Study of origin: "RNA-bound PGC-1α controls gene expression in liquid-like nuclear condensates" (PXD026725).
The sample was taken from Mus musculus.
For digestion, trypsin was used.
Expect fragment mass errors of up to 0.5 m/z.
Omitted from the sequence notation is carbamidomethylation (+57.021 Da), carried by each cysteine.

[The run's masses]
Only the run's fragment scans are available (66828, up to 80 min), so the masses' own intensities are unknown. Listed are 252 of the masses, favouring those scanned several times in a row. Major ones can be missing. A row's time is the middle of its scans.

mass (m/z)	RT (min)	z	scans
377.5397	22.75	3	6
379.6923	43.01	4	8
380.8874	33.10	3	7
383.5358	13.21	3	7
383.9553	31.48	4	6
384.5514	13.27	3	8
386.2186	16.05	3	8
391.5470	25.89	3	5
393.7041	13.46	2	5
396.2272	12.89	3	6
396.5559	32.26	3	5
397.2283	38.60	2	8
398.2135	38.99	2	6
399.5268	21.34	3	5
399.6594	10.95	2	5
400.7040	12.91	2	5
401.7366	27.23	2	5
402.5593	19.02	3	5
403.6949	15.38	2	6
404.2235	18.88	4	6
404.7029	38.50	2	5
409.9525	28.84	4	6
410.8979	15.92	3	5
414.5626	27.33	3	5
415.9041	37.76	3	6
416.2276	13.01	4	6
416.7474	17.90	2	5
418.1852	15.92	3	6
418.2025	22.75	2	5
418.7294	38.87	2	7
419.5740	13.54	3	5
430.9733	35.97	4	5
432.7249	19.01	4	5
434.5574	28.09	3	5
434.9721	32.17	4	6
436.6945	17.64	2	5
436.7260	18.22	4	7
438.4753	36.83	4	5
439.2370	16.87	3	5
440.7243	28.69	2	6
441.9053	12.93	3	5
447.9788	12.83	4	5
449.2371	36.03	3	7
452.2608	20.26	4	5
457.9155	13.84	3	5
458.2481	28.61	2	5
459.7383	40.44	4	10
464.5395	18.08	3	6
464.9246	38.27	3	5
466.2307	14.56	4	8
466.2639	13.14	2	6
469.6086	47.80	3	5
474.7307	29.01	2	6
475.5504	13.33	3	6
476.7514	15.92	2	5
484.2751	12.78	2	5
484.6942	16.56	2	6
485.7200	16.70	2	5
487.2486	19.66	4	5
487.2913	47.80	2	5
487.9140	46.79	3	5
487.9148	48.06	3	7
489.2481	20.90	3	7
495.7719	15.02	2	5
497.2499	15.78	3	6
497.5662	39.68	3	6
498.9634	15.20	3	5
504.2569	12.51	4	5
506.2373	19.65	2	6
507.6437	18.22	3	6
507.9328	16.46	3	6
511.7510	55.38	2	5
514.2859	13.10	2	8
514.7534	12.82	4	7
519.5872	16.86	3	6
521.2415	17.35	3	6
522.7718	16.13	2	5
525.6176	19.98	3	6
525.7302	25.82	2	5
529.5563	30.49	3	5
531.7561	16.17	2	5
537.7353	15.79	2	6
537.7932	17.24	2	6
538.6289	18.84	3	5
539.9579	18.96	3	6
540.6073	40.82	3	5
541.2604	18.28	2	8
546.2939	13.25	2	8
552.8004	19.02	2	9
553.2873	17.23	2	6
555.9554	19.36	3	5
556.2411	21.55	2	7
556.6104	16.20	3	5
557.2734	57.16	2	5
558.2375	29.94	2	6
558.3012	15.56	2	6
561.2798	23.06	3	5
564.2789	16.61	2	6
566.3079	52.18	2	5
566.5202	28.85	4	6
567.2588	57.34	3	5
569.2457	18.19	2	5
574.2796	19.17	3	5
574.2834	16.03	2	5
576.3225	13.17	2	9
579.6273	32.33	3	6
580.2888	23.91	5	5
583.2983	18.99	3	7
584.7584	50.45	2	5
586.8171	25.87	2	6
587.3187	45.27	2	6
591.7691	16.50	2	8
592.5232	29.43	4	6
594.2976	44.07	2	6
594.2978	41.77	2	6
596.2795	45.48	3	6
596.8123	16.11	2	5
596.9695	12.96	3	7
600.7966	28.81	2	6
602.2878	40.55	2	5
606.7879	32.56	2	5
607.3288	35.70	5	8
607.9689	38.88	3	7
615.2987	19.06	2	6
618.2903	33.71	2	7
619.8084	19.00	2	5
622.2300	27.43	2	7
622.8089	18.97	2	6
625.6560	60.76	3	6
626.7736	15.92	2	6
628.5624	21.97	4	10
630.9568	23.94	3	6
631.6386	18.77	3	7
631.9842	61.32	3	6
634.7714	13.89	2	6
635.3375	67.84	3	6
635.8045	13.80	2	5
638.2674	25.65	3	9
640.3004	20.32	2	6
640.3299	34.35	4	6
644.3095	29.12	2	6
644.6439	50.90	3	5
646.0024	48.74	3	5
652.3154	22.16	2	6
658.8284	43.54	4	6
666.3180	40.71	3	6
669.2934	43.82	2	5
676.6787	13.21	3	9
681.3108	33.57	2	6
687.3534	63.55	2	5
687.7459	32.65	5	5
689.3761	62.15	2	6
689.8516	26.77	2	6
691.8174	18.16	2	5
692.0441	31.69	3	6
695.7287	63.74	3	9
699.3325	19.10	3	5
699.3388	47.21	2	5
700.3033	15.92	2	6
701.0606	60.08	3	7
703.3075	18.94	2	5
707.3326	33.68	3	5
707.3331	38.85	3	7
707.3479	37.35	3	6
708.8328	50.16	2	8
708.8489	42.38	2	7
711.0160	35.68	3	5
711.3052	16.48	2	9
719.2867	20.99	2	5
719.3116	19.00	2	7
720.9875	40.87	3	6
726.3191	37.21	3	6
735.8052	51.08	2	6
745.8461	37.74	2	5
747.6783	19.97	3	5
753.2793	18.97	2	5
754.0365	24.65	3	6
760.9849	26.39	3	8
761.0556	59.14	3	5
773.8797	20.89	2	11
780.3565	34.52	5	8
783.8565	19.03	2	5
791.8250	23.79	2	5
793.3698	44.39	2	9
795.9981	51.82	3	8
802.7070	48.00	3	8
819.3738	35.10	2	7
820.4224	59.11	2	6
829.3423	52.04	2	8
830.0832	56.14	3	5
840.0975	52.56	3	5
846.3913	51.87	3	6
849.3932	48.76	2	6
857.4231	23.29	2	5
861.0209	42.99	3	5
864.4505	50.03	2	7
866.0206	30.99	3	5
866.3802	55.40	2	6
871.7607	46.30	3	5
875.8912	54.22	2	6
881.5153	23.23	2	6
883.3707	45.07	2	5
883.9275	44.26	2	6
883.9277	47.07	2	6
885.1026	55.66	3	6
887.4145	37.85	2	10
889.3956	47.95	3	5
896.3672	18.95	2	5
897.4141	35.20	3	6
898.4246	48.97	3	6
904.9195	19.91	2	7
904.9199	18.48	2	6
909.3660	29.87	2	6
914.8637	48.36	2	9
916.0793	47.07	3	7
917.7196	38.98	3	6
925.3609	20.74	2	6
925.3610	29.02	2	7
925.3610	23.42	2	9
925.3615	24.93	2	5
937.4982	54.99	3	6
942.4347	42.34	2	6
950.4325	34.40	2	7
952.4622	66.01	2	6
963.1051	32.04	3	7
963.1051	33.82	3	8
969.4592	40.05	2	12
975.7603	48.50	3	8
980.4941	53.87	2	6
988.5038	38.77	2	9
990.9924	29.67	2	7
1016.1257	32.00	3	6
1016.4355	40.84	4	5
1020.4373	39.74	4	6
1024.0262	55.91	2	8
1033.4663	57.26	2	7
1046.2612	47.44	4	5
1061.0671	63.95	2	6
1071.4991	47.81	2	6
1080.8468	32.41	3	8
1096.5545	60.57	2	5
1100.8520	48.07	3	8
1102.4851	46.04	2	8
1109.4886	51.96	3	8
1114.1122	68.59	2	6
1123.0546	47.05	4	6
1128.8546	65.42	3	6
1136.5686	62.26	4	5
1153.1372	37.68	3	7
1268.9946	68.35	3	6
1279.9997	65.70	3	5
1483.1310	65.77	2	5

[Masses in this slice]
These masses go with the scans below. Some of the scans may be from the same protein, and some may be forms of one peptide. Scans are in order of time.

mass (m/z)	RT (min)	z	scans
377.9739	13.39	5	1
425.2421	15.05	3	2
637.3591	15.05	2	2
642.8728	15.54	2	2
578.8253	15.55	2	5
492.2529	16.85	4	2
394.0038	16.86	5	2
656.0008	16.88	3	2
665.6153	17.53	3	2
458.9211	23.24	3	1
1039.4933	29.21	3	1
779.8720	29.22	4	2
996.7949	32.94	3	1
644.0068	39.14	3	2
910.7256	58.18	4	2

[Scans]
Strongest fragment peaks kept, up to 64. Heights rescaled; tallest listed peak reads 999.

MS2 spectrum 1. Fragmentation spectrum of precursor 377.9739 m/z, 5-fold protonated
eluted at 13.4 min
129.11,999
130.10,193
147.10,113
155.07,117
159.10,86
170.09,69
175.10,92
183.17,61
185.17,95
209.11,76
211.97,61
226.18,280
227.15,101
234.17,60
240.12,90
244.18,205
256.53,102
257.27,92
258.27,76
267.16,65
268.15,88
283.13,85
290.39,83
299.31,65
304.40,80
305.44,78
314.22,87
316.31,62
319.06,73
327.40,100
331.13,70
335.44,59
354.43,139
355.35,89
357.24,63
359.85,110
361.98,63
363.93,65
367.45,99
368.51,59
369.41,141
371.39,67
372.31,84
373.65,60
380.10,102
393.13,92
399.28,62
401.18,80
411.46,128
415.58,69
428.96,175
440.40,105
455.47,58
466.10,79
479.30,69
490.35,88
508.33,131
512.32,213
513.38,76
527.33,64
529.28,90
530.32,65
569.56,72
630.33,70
Peptide: unassigned

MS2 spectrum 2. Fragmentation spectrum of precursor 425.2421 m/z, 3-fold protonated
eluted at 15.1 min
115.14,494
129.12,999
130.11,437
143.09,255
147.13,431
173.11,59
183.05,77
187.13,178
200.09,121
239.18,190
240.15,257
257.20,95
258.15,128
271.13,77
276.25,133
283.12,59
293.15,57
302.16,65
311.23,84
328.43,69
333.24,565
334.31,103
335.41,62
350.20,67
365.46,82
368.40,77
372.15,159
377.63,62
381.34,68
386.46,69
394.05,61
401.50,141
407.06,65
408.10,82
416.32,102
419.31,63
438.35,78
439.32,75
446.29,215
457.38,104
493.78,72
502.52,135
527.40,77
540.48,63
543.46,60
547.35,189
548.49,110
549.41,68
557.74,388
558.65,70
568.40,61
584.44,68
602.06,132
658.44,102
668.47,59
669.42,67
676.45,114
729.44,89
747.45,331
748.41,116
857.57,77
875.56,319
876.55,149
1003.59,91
Peptide: AAQKKAETIGEK [very strong, 99%]
Assignments: 147.13 [y1], 276.25 [y2], 333.24 [y3], 446.29 [y4], 547.35 [y5], 676.45 [y6], 747.45 [y7], 875.56 [y8], 438.35 [y8^2], 1003.59 [y9], 502.52 [y9^2], 602.06 [y11^2], 143.09 [b2], 271.13 [b3], 527.40 [b5], 129.12 [y1-H2O], 258.15 [y2-H2O], 658.44 [y6-H2O], 729.44 [y7-H2O], 365.46 [y7-H2O^2], 857.57 [y8-H2O], 381.34 [b4-H2O], 115.14 [a2], 200.09 [b4^2 or b6^3], 748.41 [y7 13C], 876.55 [y8 13C]

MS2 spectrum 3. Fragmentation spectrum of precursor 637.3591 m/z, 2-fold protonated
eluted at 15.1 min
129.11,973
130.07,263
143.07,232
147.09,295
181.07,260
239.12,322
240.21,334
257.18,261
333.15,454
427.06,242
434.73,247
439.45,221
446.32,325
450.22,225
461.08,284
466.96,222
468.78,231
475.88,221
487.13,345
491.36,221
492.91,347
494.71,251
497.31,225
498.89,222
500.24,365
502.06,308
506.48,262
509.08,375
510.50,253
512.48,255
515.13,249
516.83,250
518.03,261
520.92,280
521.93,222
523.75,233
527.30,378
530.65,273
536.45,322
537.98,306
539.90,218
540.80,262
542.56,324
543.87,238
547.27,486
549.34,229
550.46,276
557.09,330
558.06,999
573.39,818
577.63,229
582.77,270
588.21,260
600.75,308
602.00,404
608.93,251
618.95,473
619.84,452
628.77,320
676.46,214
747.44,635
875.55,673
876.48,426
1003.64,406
The same neutral mass as scan 2, in a different charge state and at about the same time. The peaks in common include that scan's y3, y4, y5, y6, y7, y8, y9 and y11^2.
Peptide: AAQKKAETIGEK [very strong, 99%]
Assignments: 147.09 [y1], 333.15 [y3], 446.32 [y4], 547.27 [y5], 676.46 [y6], 747.44 [y7], 875.55 [y8], 1003.64 [y9], 602.00 [y11^2], 143.07 [b2], 527.30 [b5], 129.11 [y1-H2O], 628.77 [precursor-H2O^2], 876.48 [y8 13C]

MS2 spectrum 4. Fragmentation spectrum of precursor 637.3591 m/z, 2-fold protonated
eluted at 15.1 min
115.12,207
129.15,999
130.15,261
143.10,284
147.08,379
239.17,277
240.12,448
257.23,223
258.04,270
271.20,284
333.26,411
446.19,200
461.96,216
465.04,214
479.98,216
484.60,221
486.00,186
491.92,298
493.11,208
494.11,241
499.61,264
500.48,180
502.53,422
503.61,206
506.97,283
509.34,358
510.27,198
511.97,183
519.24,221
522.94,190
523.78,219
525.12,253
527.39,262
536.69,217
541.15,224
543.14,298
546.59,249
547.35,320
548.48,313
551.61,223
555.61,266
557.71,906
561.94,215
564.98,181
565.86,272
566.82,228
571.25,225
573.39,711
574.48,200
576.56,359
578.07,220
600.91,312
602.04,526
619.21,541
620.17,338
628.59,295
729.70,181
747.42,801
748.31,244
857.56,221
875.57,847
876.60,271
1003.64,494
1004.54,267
The same precursor as scan 3 and at about the same time. Recurring here: that scan's y1, y3, y4, y5, y7, y8, y9 and y11^2.
Peptide: AAQKKAETIGEK [very strong, 99%]
Assignments: 147.08 [y1], 333.26 [y3], 446.19 [y4], 547.35 [y5], 747.42 [y7], 875.57 [y8], 1003.64 [y9], 502.53 [y9^2], 602.04 [y11^2], 143.10 [b2], 271.20 [b3], 527.39 [b5], 129.15 [y1-H2O], 857.56 [y8-H2O], 509.34 [b5-H2O], 115.12 [a2], 628.59 [precursor-H2O^2], 748.31 [y7 13C], 876.60 [y8 13C], 1004.54 [y9 13C]

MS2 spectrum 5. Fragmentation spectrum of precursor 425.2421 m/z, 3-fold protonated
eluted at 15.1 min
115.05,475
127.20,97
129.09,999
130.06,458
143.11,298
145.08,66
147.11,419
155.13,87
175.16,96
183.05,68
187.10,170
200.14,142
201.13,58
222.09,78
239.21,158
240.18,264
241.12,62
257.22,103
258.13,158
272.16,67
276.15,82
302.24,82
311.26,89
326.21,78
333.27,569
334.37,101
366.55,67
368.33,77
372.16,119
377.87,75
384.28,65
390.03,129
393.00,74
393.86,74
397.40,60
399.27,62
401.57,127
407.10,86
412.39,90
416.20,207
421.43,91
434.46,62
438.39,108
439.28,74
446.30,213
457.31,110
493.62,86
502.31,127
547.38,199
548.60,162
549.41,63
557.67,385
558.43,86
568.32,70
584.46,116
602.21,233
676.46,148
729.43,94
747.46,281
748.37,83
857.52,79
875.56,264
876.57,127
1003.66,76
Same precursor as scan 2 and at about the same time. Shared peaks include scan 2's y5, y6, y7, y8, y8^2, y9, y9^2 and y11^2.
Peptide: AAQKKAETIGEK [very strong, 99%]
Assignments: 147.11 [y1], 276.15 [y2], 333.27 [y3], 446.30 [y4], 547.38 [y5], 676.46 [y6], 747.46 [y7], 875.56 [y8], 438.39 [y8^2], 1003.66 [y9], 502.31 [y9^2], 602.21 [y11^2], 143.11 [b2], 399.27 [b4], 129.09 [y1-H2O], 729.43 [y7-H2O], 857.52 [y8-H2O], 115.05 [a2], 200.14 [b4^2 or b6^3], 748.37 [y7 13C], 876.57 [y8 13C]

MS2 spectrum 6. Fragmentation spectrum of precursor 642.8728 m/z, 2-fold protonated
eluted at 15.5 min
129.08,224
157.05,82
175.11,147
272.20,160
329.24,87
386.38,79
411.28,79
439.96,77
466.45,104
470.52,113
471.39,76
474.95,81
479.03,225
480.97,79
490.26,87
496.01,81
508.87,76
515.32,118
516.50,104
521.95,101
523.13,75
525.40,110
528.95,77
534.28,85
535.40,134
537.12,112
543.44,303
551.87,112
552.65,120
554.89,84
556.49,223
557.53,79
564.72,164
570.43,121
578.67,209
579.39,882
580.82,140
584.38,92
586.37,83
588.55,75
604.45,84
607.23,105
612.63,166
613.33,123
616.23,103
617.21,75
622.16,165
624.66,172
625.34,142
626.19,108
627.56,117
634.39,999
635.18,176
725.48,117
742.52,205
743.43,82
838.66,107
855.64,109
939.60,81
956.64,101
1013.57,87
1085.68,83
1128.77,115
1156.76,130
Peptide: KAETIGEKRPR [very strong, 99%]
Assignments: 175.11 [y1], 272.20 [y2], 556.49 [y4], 742.52 [y6], 855.64 [y7], 956.64 [y8], 479.03 [y8^2], 1085.68 [y9], 1156.76 [y10], 329.24 [b3], 543.44 [b5], 1013.57 [b9], 411.28 [y3-NH3], 725.48 [y6-NH3], 939.60 [y8-NH3], 525.40 [b5-H2O], 557.53 [y4 13C], 743.43 [y6 13C]

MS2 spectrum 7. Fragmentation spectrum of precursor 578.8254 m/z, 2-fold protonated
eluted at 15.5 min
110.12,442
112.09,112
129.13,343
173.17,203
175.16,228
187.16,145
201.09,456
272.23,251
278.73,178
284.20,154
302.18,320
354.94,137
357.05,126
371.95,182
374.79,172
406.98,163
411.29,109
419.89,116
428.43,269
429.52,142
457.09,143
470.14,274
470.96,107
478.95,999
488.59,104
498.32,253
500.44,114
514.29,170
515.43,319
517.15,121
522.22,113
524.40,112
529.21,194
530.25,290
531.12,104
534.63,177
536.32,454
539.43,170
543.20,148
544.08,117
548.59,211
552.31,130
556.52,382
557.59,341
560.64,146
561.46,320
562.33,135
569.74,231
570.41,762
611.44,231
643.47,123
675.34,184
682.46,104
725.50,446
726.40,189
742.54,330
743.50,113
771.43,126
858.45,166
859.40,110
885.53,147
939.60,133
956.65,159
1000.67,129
Relative to scan 6, this peptide measures about 128.09 Da lighter. The peaks in common include scan 6's y1, y2, y4, y6, y8 and y8^2. Moved by the same mass: that scan's b3 to 201.09 (b2 here), b9 to 885.53 (b8 here).
Peptide: AETIGEKRPR [very strong, 99%]
Assignments: 175.16 [y1], 272.23 [y2], 556.52 [y4], 742.54 [y6], 371.95 [y6^2], 956.65 [y8], 478.95 [y8^2], 201.09 [b2], 302.18 [b3], 885.53 [b8], 411.29 [y3-NH3], 539.43 [y4-NH3], 725.50 [y6-NH3], 939.60 [y8-NH3], 284.20 [b3-H2O], 173.17 [a2], 428.43 [y3 or y7^2], 569.74 [precursor-H2O^2], 726.40 [y6-NH3 13C], 743.50 [y6 13C]

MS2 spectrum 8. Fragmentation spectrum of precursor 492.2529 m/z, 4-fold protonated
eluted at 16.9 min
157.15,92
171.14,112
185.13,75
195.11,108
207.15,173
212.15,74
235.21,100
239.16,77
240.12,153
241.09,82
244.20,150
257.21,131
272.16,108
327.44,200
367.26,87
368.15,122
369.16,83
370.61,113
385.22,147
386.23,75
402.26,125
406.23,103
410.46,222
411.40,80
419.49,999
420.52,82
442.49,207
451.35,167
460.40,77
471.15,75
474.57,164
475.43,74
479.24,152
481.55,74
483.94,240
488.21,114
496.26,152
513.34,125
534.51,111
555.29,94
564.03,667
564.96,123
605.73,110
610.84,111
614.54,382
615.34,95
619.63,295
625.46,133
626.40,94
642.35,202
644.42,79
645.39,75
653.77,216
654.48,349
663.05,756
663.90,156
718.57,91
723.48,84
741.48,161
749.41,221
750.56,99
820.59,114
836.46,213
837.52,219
Peptide: KQQQEPTCEPSPKRPR [very strong, 99%]
Assignments: 272.16 [y2], 327.44 [y5^2], 837.52 [y7], 419.49 [y7^2], 483.94 [y8^2], 564.03 [y9^2], 614.54 [y10^2], 663.05 [y11^2], 257.21 [b2], 385.22 [b3], 513.34 [b4], 642.35 [b5], 157.15 [y1-H2O], 723.48 [y6-NH3], 239.16 [b2-H2O], 240.12 [b2-NH3], 367.26 [b3-H2O], 496.26 [b4-NH3]

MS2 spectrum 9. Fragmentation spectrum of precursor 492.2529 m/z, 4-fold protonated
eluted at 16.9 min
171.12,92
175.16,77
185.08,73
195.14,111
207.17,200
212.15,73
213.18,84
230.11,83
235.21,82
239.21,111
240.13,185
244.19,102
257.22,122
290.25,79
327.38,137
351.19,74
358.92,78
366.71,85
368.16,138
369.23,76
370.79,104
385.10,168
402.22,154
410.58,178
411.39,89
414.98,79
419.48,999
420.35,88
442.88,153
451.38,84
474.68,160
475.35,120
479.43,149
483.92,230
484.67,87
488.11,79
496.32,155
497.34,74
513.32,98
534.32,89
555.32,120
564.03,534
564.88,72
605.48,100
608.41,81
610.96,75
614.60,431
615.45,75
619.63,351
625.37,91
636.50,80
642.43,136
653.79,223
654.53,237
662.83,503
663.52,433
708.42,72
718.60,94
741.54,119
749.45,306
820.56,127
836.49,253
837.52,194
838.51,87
The same precursor as scan 8 and at about the same time. The peaks in common include scan 8's b4, b5, y5^2, y7^2, y8^2, y9^2, y10^2 and y11^2.
Peptide: KQQQEPTCEPSPKRPR [very strong, 99%]
Assignments: 175.16 [y1], 327.38 [y5^2], 419.48 [y7^2], 483.92 [y8^2], 564.03 [y9^2], 614.60 [y10^2], 662.83 [y11^2], 257.22 [b2], 385.10 [b3], 513.32 [b4], 642.43 [b5], 820.56 [y7-NH3], 239.21 [b2-H2O], 496.32 [b4-NH3], 625.37 [b5-NH3], 488.11 [precursor-H2O^4]

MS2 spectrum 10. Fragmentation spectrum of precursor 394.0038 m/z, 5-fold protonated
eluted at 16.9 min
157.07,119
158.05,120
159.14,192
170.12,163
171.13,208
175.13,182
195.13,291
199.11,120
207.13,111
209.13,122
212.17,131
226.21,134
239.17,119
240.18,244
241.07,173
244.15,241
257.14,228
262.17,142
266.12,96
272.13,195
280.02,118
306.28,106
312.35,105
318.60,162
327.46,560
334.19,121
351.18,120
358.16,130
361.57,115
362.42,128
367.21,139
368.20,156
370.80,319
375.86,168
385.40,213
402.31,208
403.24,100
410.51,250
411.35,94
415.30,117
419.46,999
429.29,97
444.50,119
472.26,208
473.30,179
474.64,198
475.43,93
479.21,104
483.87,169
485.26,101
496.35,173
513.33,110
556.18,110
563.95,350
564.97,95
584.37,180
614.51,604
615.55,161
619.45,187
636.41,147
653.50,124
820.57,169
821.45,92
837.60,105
Same neutral mass as scan 8, in a different charge state and at about the same time. Shared peaks include scan 8's b4, y2, y5^2, y7, y7^2, y8^2, y9^2 and y10^2.
Peptide: KQQQEPTCEPSPKRPR [very strong, 99%]
Assignments: 175.13 [y1], 272.13 [y2], 653.50 [y5], 327.46 [y5^2], 837.60 [y7], 419.46 [y7^2], 483.87 [y8^2], 563.95 [y9^2], 614.51 [y10^2], 513.33 [b4], 239.17 [b2-H2O], 367.21 [b3-H2O], 368.20 [b3-NH3], 257.14 [b2 or b4^2], 556.18 [y4 or b9-H2O^2]

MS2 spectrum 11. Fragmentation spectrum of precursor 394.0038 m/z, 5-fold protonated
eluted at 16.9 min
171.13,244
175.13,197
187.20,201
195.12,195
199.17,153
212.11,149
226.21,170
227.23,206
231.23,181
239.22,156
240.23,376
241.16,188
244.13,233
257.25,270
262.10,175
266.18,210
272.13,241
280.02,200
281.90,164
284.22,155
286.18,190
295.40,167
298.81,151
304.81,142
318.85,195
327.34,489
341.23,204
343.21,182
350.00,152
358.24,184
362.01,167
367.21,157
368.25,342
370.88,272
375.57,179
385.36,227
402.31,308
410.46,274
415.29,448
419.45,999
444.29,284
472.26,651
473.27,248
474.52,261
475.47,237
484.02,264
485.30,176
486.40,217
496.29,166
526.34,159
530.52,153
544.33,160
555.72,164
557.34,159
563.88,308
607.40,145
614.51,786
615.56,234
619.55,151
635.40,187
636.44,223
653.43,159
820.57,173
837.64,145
The same precursor as scan 10 and at about the same time. The peaks in common include scan 10's y2, y5, y5^2, y7, y7^2, y8^2, y9^2 and y10^2.
Peptide: KQQQEPTCEPSPKRPR [very strong, 99%]
Assignments: 175.13 [y1], 272.13 [y2], 653.43 [y5], 327.34 [y5^2], 837.64 [y7], 419.45 [y7^2], 484.02 [y8^2], 563.88 [y9^2], 614.51 [y10^2], 257.25 [b2], 385.36 [b3], 239.22 [b2-H2O], 240.23 [b2-NH3], 368.25 [b3-NH3], 496.29 [b4-NH3]

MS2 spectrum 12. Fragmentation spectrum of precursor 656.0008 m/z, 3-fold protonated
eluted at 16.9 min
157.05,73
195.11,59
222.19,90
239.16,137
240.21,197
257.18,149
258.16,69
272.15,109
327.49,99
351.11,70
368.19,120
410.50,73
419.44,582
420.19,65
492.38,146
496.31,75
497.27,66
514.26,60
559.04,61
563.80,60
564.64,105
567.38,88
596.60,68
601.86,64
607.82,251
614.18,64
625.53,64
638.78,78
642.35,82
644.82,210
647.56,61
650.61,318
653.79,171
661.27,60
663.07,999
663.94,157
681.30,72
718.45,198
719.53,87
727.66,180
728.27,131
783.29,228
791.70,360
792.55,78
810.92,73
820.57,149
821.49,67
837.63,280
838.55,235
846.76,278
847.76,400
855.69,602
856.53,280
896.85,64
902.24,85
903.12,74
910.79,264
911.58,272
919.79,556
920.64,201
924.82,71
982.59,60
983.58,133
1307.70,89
Same neutral mass as scan 8, at another charge and at about the same time. The peaks in common include that scan's b2, b5, y2, y5^2, y7, y7^2, y9^2 and y11^2.
Peptide: KQQQEPTCEPSPKRPR [very strong, 99%]
Assignments: 272.15 [y2], 327.49 [y5^2], 837.63 [y7], 419.44 [y7^2], 563.80 [y9^2], 663.07 [y11^2], 727.66 [y12^2], 791.70 [y13^2], 855.69 [y14^2], 919.79 [y15^2], 257.18 [b2], 642.35 [b5], 847.76 [b14^2], 896.85 [b15^2], 820.57 [y7-NH3], 1307.70 [y11-NH3], 718.45 [y12-H2O^2], 846.76 [y14-H2O^2], 910.79 [y15-H2O^2], 239.16 [b2-H2O], 240.21 [b2-NH3], 368.19 [b3-NH3], 496.31 [b4-NH3], 625.53 [b5-NH3], 982.59 [b8-H2O], 821.49 [y7-NH3 13C]

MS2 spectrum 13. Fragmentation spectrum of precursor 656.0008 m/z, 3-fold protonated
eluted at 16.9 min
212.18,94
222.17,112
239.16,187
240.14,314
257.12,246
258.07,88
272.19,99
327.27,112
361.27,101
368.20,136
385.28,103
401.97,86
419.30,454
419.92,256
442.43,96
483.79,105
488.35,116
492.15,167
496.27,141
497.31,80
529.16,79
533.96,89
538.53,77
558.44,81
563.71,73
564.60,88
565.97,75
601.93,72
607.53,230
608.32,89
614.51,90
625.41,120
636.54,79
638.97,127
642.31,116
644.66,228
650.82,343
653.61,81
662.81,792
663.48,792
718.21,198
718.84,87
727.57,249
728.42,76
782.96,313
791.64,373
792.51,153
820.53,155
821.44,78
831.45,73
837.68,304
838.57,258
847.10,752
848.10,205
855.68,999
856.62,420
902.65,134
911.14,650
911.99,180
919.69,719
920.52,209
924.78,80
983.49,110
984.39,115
Same precursor as scan 12 and at about the same time. The peaks in common include that scan's y7, y7^2, y9^2, y11^2, y12^2, y13^2, y14^2 and y15^2.
Peptide: KQQQEPTCEPSPKRPR [very strong, 99%]
Assignments: 272.19 [y2], 653.61 [y5], 327.27 [y5^2], 837.68 [y7], 419.30 [y7^2], 483.79 [y8^2], 563.71 [y9^2], 614.51 [y10^2], 662.81 [y11^2], 442.43 [y11^3], 727.57 [y12^2], 791.64 [y13^2], 855.68 [y14^2], 919.69 [y15^2], 257.12 [b2], 385.28 [b3], 642.31 [b5], 538.53 [y4-H2O], 636.54 [y5-NH3], 820.53 [y7-NH3], 239.16 [b2-H2O], 240.14 [b2-NH3], 368.20 [b3-NH3], 496.27 [b4-NH3], 821.44 [y7-NH3 13C]

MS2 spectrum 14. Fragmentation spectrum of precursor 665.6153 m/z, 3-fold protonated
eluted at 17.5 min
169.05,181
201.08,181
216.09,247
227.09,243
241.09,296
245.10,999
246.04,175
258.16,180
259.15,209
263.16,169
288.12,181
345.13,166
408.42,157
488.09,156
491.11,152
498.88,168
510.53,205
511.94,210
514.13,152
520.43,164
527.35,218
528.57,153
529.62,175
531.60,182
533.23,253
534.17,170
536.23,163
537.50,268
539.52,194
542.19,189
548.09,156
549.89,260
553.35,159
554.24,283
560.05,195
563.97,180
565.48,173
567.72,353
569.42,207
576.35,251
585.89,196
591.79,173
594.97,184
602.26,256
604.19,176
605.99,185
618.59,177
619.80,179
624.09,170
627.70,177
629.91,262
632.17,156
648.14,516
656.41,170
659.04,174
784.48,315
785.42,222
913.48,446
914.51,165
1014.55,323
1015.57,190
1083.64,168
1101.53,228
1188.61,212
Peptide: KPAQETEETSSQESAEED [very strong, 99%]
Assignments: 263.16 [y2], 554.24 [b5], 784.48 [b7], 913.48 [b8], 1014.55 [b9], 1101.53 [b10], 1188.61 [b11], 594.97 [b11^2], 659.04 [b12^2], 245.10 [y2-H2O], 498.88 [b9-H2O^2], 585.89 [b11-H2O^2], 914.51 [b8 13C], 1015.57 [b9 13C]

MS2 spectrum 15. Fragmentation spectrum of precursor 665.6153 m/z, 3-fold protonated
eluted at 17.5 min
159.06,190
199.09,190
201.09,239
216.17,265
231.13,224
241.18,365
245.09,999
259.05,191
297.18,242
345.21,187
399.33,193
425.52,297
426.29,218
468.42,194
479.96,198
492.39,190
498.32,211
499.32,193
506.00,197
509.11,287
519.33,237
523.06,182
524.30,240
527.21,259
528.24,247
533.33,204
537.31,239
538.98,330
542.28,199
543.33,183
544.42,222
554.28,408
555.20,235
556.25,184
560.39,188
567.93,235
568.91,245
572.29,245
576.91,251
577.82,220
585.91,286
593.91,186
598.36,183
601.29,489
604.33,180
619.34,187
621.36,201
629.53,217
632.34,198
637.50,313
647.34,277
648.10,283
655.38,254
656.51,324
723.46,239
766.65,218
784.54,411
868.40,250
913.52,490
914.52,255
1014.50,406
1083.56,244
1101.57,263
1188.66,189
Same precursor as scan 14 and at about the same time. The peaks in common include that scan's b5, b7, b8, b9, b10 and b11.
Peptide: KPAQETEETSSQESAEED [very strong, 99%]
Assignments: 297.18 [b3], 554.28 [b5], 655.38 [b6], 784.54 [b7], 913.52 [b8], 1014.50 [b9], 1101.57 [b10], 1188.66 [b11], 723.46 [b13^2], 245.09 [y2-H2O], 537.31 [b5-NH3], 1083.56 [b10-H2O], 585.91 [b11-H2O^2], 914.52 [b8 13C]

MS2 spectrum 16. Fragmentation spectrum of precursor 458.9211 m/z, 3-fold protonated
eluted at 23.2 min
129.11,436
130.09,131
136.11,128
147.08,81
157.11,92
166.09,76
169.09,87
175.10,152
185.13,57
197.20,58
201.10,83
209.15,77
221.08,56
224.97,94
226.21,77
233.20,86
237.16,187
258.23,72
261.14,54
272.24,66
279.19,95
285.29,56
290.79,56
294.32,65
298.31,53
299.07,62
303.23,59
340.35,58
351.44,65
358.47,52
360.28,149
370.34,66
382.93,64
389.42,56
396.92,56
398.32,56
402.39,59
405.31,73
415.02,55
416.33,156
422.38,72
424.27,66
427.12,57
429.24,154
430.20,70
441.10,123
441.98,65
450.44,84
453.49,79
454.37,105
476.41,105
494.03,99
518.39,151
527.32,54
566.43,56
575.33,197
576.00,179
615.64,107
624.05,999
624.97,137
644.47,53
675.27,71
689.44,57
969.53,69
Peptide: KPYEGRVEIQR [very strong, 99%]
Assignments: 175.10 [y1], 303.23 [y2], 416.33 [y3], 644.47 [y5], 429.24 [y7^2], 494.03 [y8^2], 624.05 [y10^2], 389.42 [b3], 518.39 [b4], 157.11 [y1-H2O], 285.29 [y2-H2O], 398.32 [y3-H2O], 527.32 [y4-H2O], 279.19 [b5-H2O^2], 575.33 [b5 or y9^2], 136.11 [immonium Y]

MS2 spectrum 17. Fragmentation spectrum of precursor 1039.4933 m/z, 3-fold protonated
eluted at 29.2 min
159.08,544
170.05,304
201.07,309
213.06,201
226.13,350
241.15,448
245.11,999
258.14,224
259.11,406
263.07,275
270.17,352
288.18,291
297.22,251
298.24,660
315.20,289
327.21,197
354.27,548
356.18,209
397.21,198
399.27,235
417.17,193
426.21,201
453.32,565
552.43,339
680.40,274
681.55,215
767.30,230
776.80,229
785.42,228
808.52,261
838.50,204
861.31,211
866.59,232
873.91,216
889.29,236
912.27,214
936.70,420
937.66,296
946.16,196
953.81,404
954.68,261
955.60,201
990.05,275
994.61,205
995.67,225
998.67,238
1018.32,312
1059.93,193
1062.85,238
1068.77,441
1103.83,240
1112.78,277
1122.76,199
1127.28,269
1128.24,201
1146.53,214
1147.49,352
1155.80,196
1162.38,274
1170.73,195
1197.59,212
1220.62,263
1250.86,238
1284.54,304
Peptide: KWPQQVVQKKPAQETEETSSQESAEED [very strong, 99%]
Assignments: 263.07 [y2], 315.20 [b2], 767.30 [b6], 866.59 [b7], 994.61 [b8], 1122.76 [b9], 1250.86 [b10], 889.29 [b15^2], 953.81 [b16^2], 1018.32 [b17^2], 1068.77 [b18^2], 1155.80 [b20^2], 1284.54 [b22^2], 297.22 [b2-H2O], 838.50 [b14^2 or a7], 159.08 [immonium W]

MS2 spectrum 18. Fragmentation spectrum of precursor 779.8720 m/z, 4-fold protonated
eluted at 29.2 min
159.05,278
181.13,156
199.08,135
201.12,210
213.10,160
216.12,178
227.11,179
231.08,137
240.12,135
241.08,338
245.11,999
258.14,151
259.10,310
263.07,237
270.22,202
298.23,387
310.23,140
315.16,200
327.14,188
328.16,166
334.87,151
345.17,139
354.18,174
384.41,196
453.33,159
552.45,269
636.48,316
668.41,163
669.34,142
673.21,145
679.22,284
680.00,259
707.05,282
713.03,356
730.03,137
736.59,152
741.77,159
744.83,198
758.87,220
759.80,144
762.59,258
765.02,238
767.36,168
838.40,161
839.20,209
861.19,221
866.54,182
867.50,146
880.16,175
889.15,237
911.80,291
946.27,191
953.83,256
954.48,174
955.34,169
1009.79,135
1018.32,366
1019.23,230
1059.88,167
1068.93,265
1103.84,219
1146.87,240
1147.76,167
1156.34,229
Same neutral mass as scan 17, in a different charge state and at about the same time. Recurring here: that scan's b2, b6, b7, b15^2, b16^2, b17^2, b18^2 and y2.
Peptide: KWPQQVVQKKPAQETEETSSQESAEED [very strong, 99%]
Assignments: 263.07 [y2], 679.22 [y6], 315.16 [b2], 668.41 [b5], 334.87 [b5^2], 767.36 [b6], 866.54 [b7], 889.15 [b15^2], 953.83 [b16^2], 636.48 [b16^3], 1018.32 [b17^2], 1068.93 [b18^2], 713.03 [b18^3], 245.11 [y2-H2O], 298.23 [b2-NH3], 384.41 [b6^2 or a3], 838.40 [b14^2 or a7], 159.05 [immonium W]

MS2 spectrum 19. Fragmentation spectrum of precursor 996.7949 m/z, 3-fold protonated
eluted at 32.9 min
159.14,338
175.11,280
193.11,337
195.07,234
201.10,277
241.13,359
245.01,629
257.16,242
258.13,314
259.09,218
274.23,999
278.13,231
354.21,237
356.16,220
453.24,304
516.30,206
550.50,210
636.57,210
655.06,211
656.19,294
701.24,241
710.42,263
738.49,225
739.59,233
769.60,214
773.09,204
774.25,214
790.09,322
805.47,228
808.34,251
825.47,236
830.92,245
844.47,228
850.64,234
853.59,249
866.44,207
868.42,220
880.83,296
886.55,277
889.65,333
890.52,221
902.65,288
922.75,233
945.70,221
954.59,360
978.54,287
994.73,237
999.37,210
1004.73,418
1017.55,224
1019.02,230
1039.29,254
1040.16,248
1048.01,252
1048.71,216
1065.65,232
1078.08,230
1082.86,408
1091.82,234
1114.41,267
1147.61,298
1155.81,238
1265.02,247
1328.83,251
Compared with scan 17, this peptide measures about 128.10 Da lighter. Shifted by that mass, divided by the ion's charge: that scan's b7 to 738.49 (b6 here), b8 to 866.44 (b7 here), b9 to 994.73 (b8 here), b16^2 to 889.65 (b15^2 here), b18^2 to 1004.73 (b17^2 here).
Peptide: WPQQVVQKKPAQETEETSSQESAEED [strong, 90%]
Assignments: 902.65 [y24^3], 738.49 [b6], 866.44 [b7], 994.73 [b8], 889.65 [b15^2], 636.57 [b16^3], 1004.73 [b17^2], 1048.01 [b18^2], 1091.82 [b19^2], 1155.81 [b20^2], 159.14 [immonium W]

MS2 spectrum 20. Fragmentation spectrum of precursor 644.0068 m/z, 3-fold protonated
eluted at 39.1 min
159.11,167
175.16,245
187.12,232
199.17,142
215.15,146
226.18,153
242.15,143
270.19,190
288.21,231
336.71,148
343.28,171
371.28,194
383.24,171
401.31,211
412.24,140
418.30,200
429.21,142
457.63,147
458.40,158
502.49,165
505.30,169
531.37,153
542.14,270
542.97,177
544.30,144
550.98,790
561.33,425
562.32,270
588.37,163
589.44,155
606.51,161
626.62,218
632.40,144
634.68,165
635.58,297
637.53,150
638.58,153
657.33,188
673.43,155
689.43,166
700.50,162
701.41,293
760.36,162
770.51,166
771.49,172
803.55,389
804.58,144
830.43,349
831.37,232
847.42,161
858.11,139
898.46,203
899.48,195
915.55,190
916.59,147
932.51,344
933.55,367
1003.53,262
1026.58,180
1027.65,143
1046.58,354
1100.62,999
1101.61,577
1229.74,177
Peptide: KSSVEGLEPAENKCLLR [very strong, 99%]
Assignments: 175.16 [y1], 288.21 [y2], 401.31 [y3], 561.33 [y4], 689.43 [y5], 803.55 [y6], 932.51 [y7], 1003.53 [y8], 502.49 [y8^2], 1100.62 [y9], 550.98 [y9^2], 1229.74 [y10], 700.50 [y12^2], 858.11 [y15^2], 531.37 [b5], 588.37 [b6], 701.41 [b7], 830.43 [b8], 270.19 [y2-H2O], 544.30 [y4-NH3], 606.51 [y10-H2O^2], 199.17 [b2-NH3], 673.43 [a7], 804.58 [y6 13C], 831.37 [b8 13C], 1101.61 [y9 13C]

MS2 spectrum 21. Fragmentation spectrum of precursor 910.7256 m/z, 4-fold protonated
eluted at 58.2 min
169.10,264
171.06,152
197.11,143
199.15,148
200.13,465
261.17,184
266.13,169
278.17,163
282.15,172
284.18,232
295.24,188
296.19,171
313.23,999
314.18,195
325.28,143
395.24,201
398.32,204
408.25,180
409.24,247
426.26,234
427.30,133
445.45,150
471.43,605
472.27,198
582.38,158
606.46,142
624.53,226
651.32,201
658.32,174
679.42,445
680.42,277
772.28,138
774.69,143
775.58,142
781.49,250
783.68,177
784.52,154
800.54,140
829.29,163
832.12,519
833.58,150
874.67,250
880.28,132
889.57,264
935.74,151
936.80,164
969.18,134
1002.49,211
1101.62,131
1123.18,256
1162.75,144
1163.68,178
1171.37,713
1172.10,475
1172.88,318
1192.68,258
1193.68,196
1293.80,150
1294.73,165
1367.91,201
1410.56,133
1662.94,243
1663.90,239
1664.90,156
Peptide: QALLPTPVSFGSTPPSPYHPPPQSEQVNSKPLNK [strong, 90%]
Assignments: 261.17 [y2], 471.43 [y4], 800.54 [y7], 783.68 [y14^2], 1662.94 [y15], 832.12 [y15^2], 1171.37 [y21^2], 1293.80 [y24^2], 200.13 [b2], 313.23 [b3], 426.26 [b4], 624.53 [b6], 582.38 [y5-NH3], 295.24 [b3-H2O], 408.25 [b4-H2O], 409.24 [b4-NH3], 606.46 [b6-H2O], 889.57 [b9-H2O], 398.32 [a4], 472.27 [y4 13C], 1663.90 [y15 13C]

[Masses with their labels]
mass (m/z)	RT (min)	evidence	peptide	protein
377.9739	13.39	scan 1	unknown	-
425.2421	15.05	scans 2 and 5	AAQKKAETIGEK	Hmga2
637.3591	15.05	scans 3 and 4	AAQKKAETIGEK	Hmga2
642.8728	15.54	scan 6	KAETIGEKRPR	Hmga2
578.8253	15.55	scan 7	AETIGEKRPR	Hmga2
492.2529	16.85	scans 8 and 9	KQQQEPTCEPSPKRPR	Hmga2
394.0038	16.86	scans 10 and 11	KQQQEPTCEPSPKRPR	Hmga2
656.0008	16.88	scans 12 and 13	KQQQEPTCEPSPKRPR	Hmga2
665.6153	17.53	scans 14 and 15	KPAQETEETSSQESAEED	Hmga2
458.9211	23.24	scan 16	KPYEGRVEIQR	Loxl3
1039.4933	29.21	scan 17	KWPQQVVQKKPAQETEETSSQESAEED	Hmga2
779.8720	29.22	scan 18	KWPQQVVQKKPAQETEETSSQESAEED	Hmga2
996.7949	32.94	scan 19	WPQQVVQKKPAQETEETSSQESAEED	Hmga2
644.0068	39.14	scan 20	KSSVEGLEPAENKCLLR	Srp14
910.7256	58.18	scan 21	QALLPTPVSFGSTPPSPYHPPPQSEQVNSKPLNK	Ylpm1

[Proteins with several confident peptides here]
- Scans 2, 3, 4, 5, 6, 7, 8, 9, 10, 11, 12, 13, 14, 15, 17, 18 and 19: 7 peptides of High mobility group protein HMGI-C (Hmga2, P52927). These scans cover residues 34-49, 63-77 and 82-108 of its 108 residues.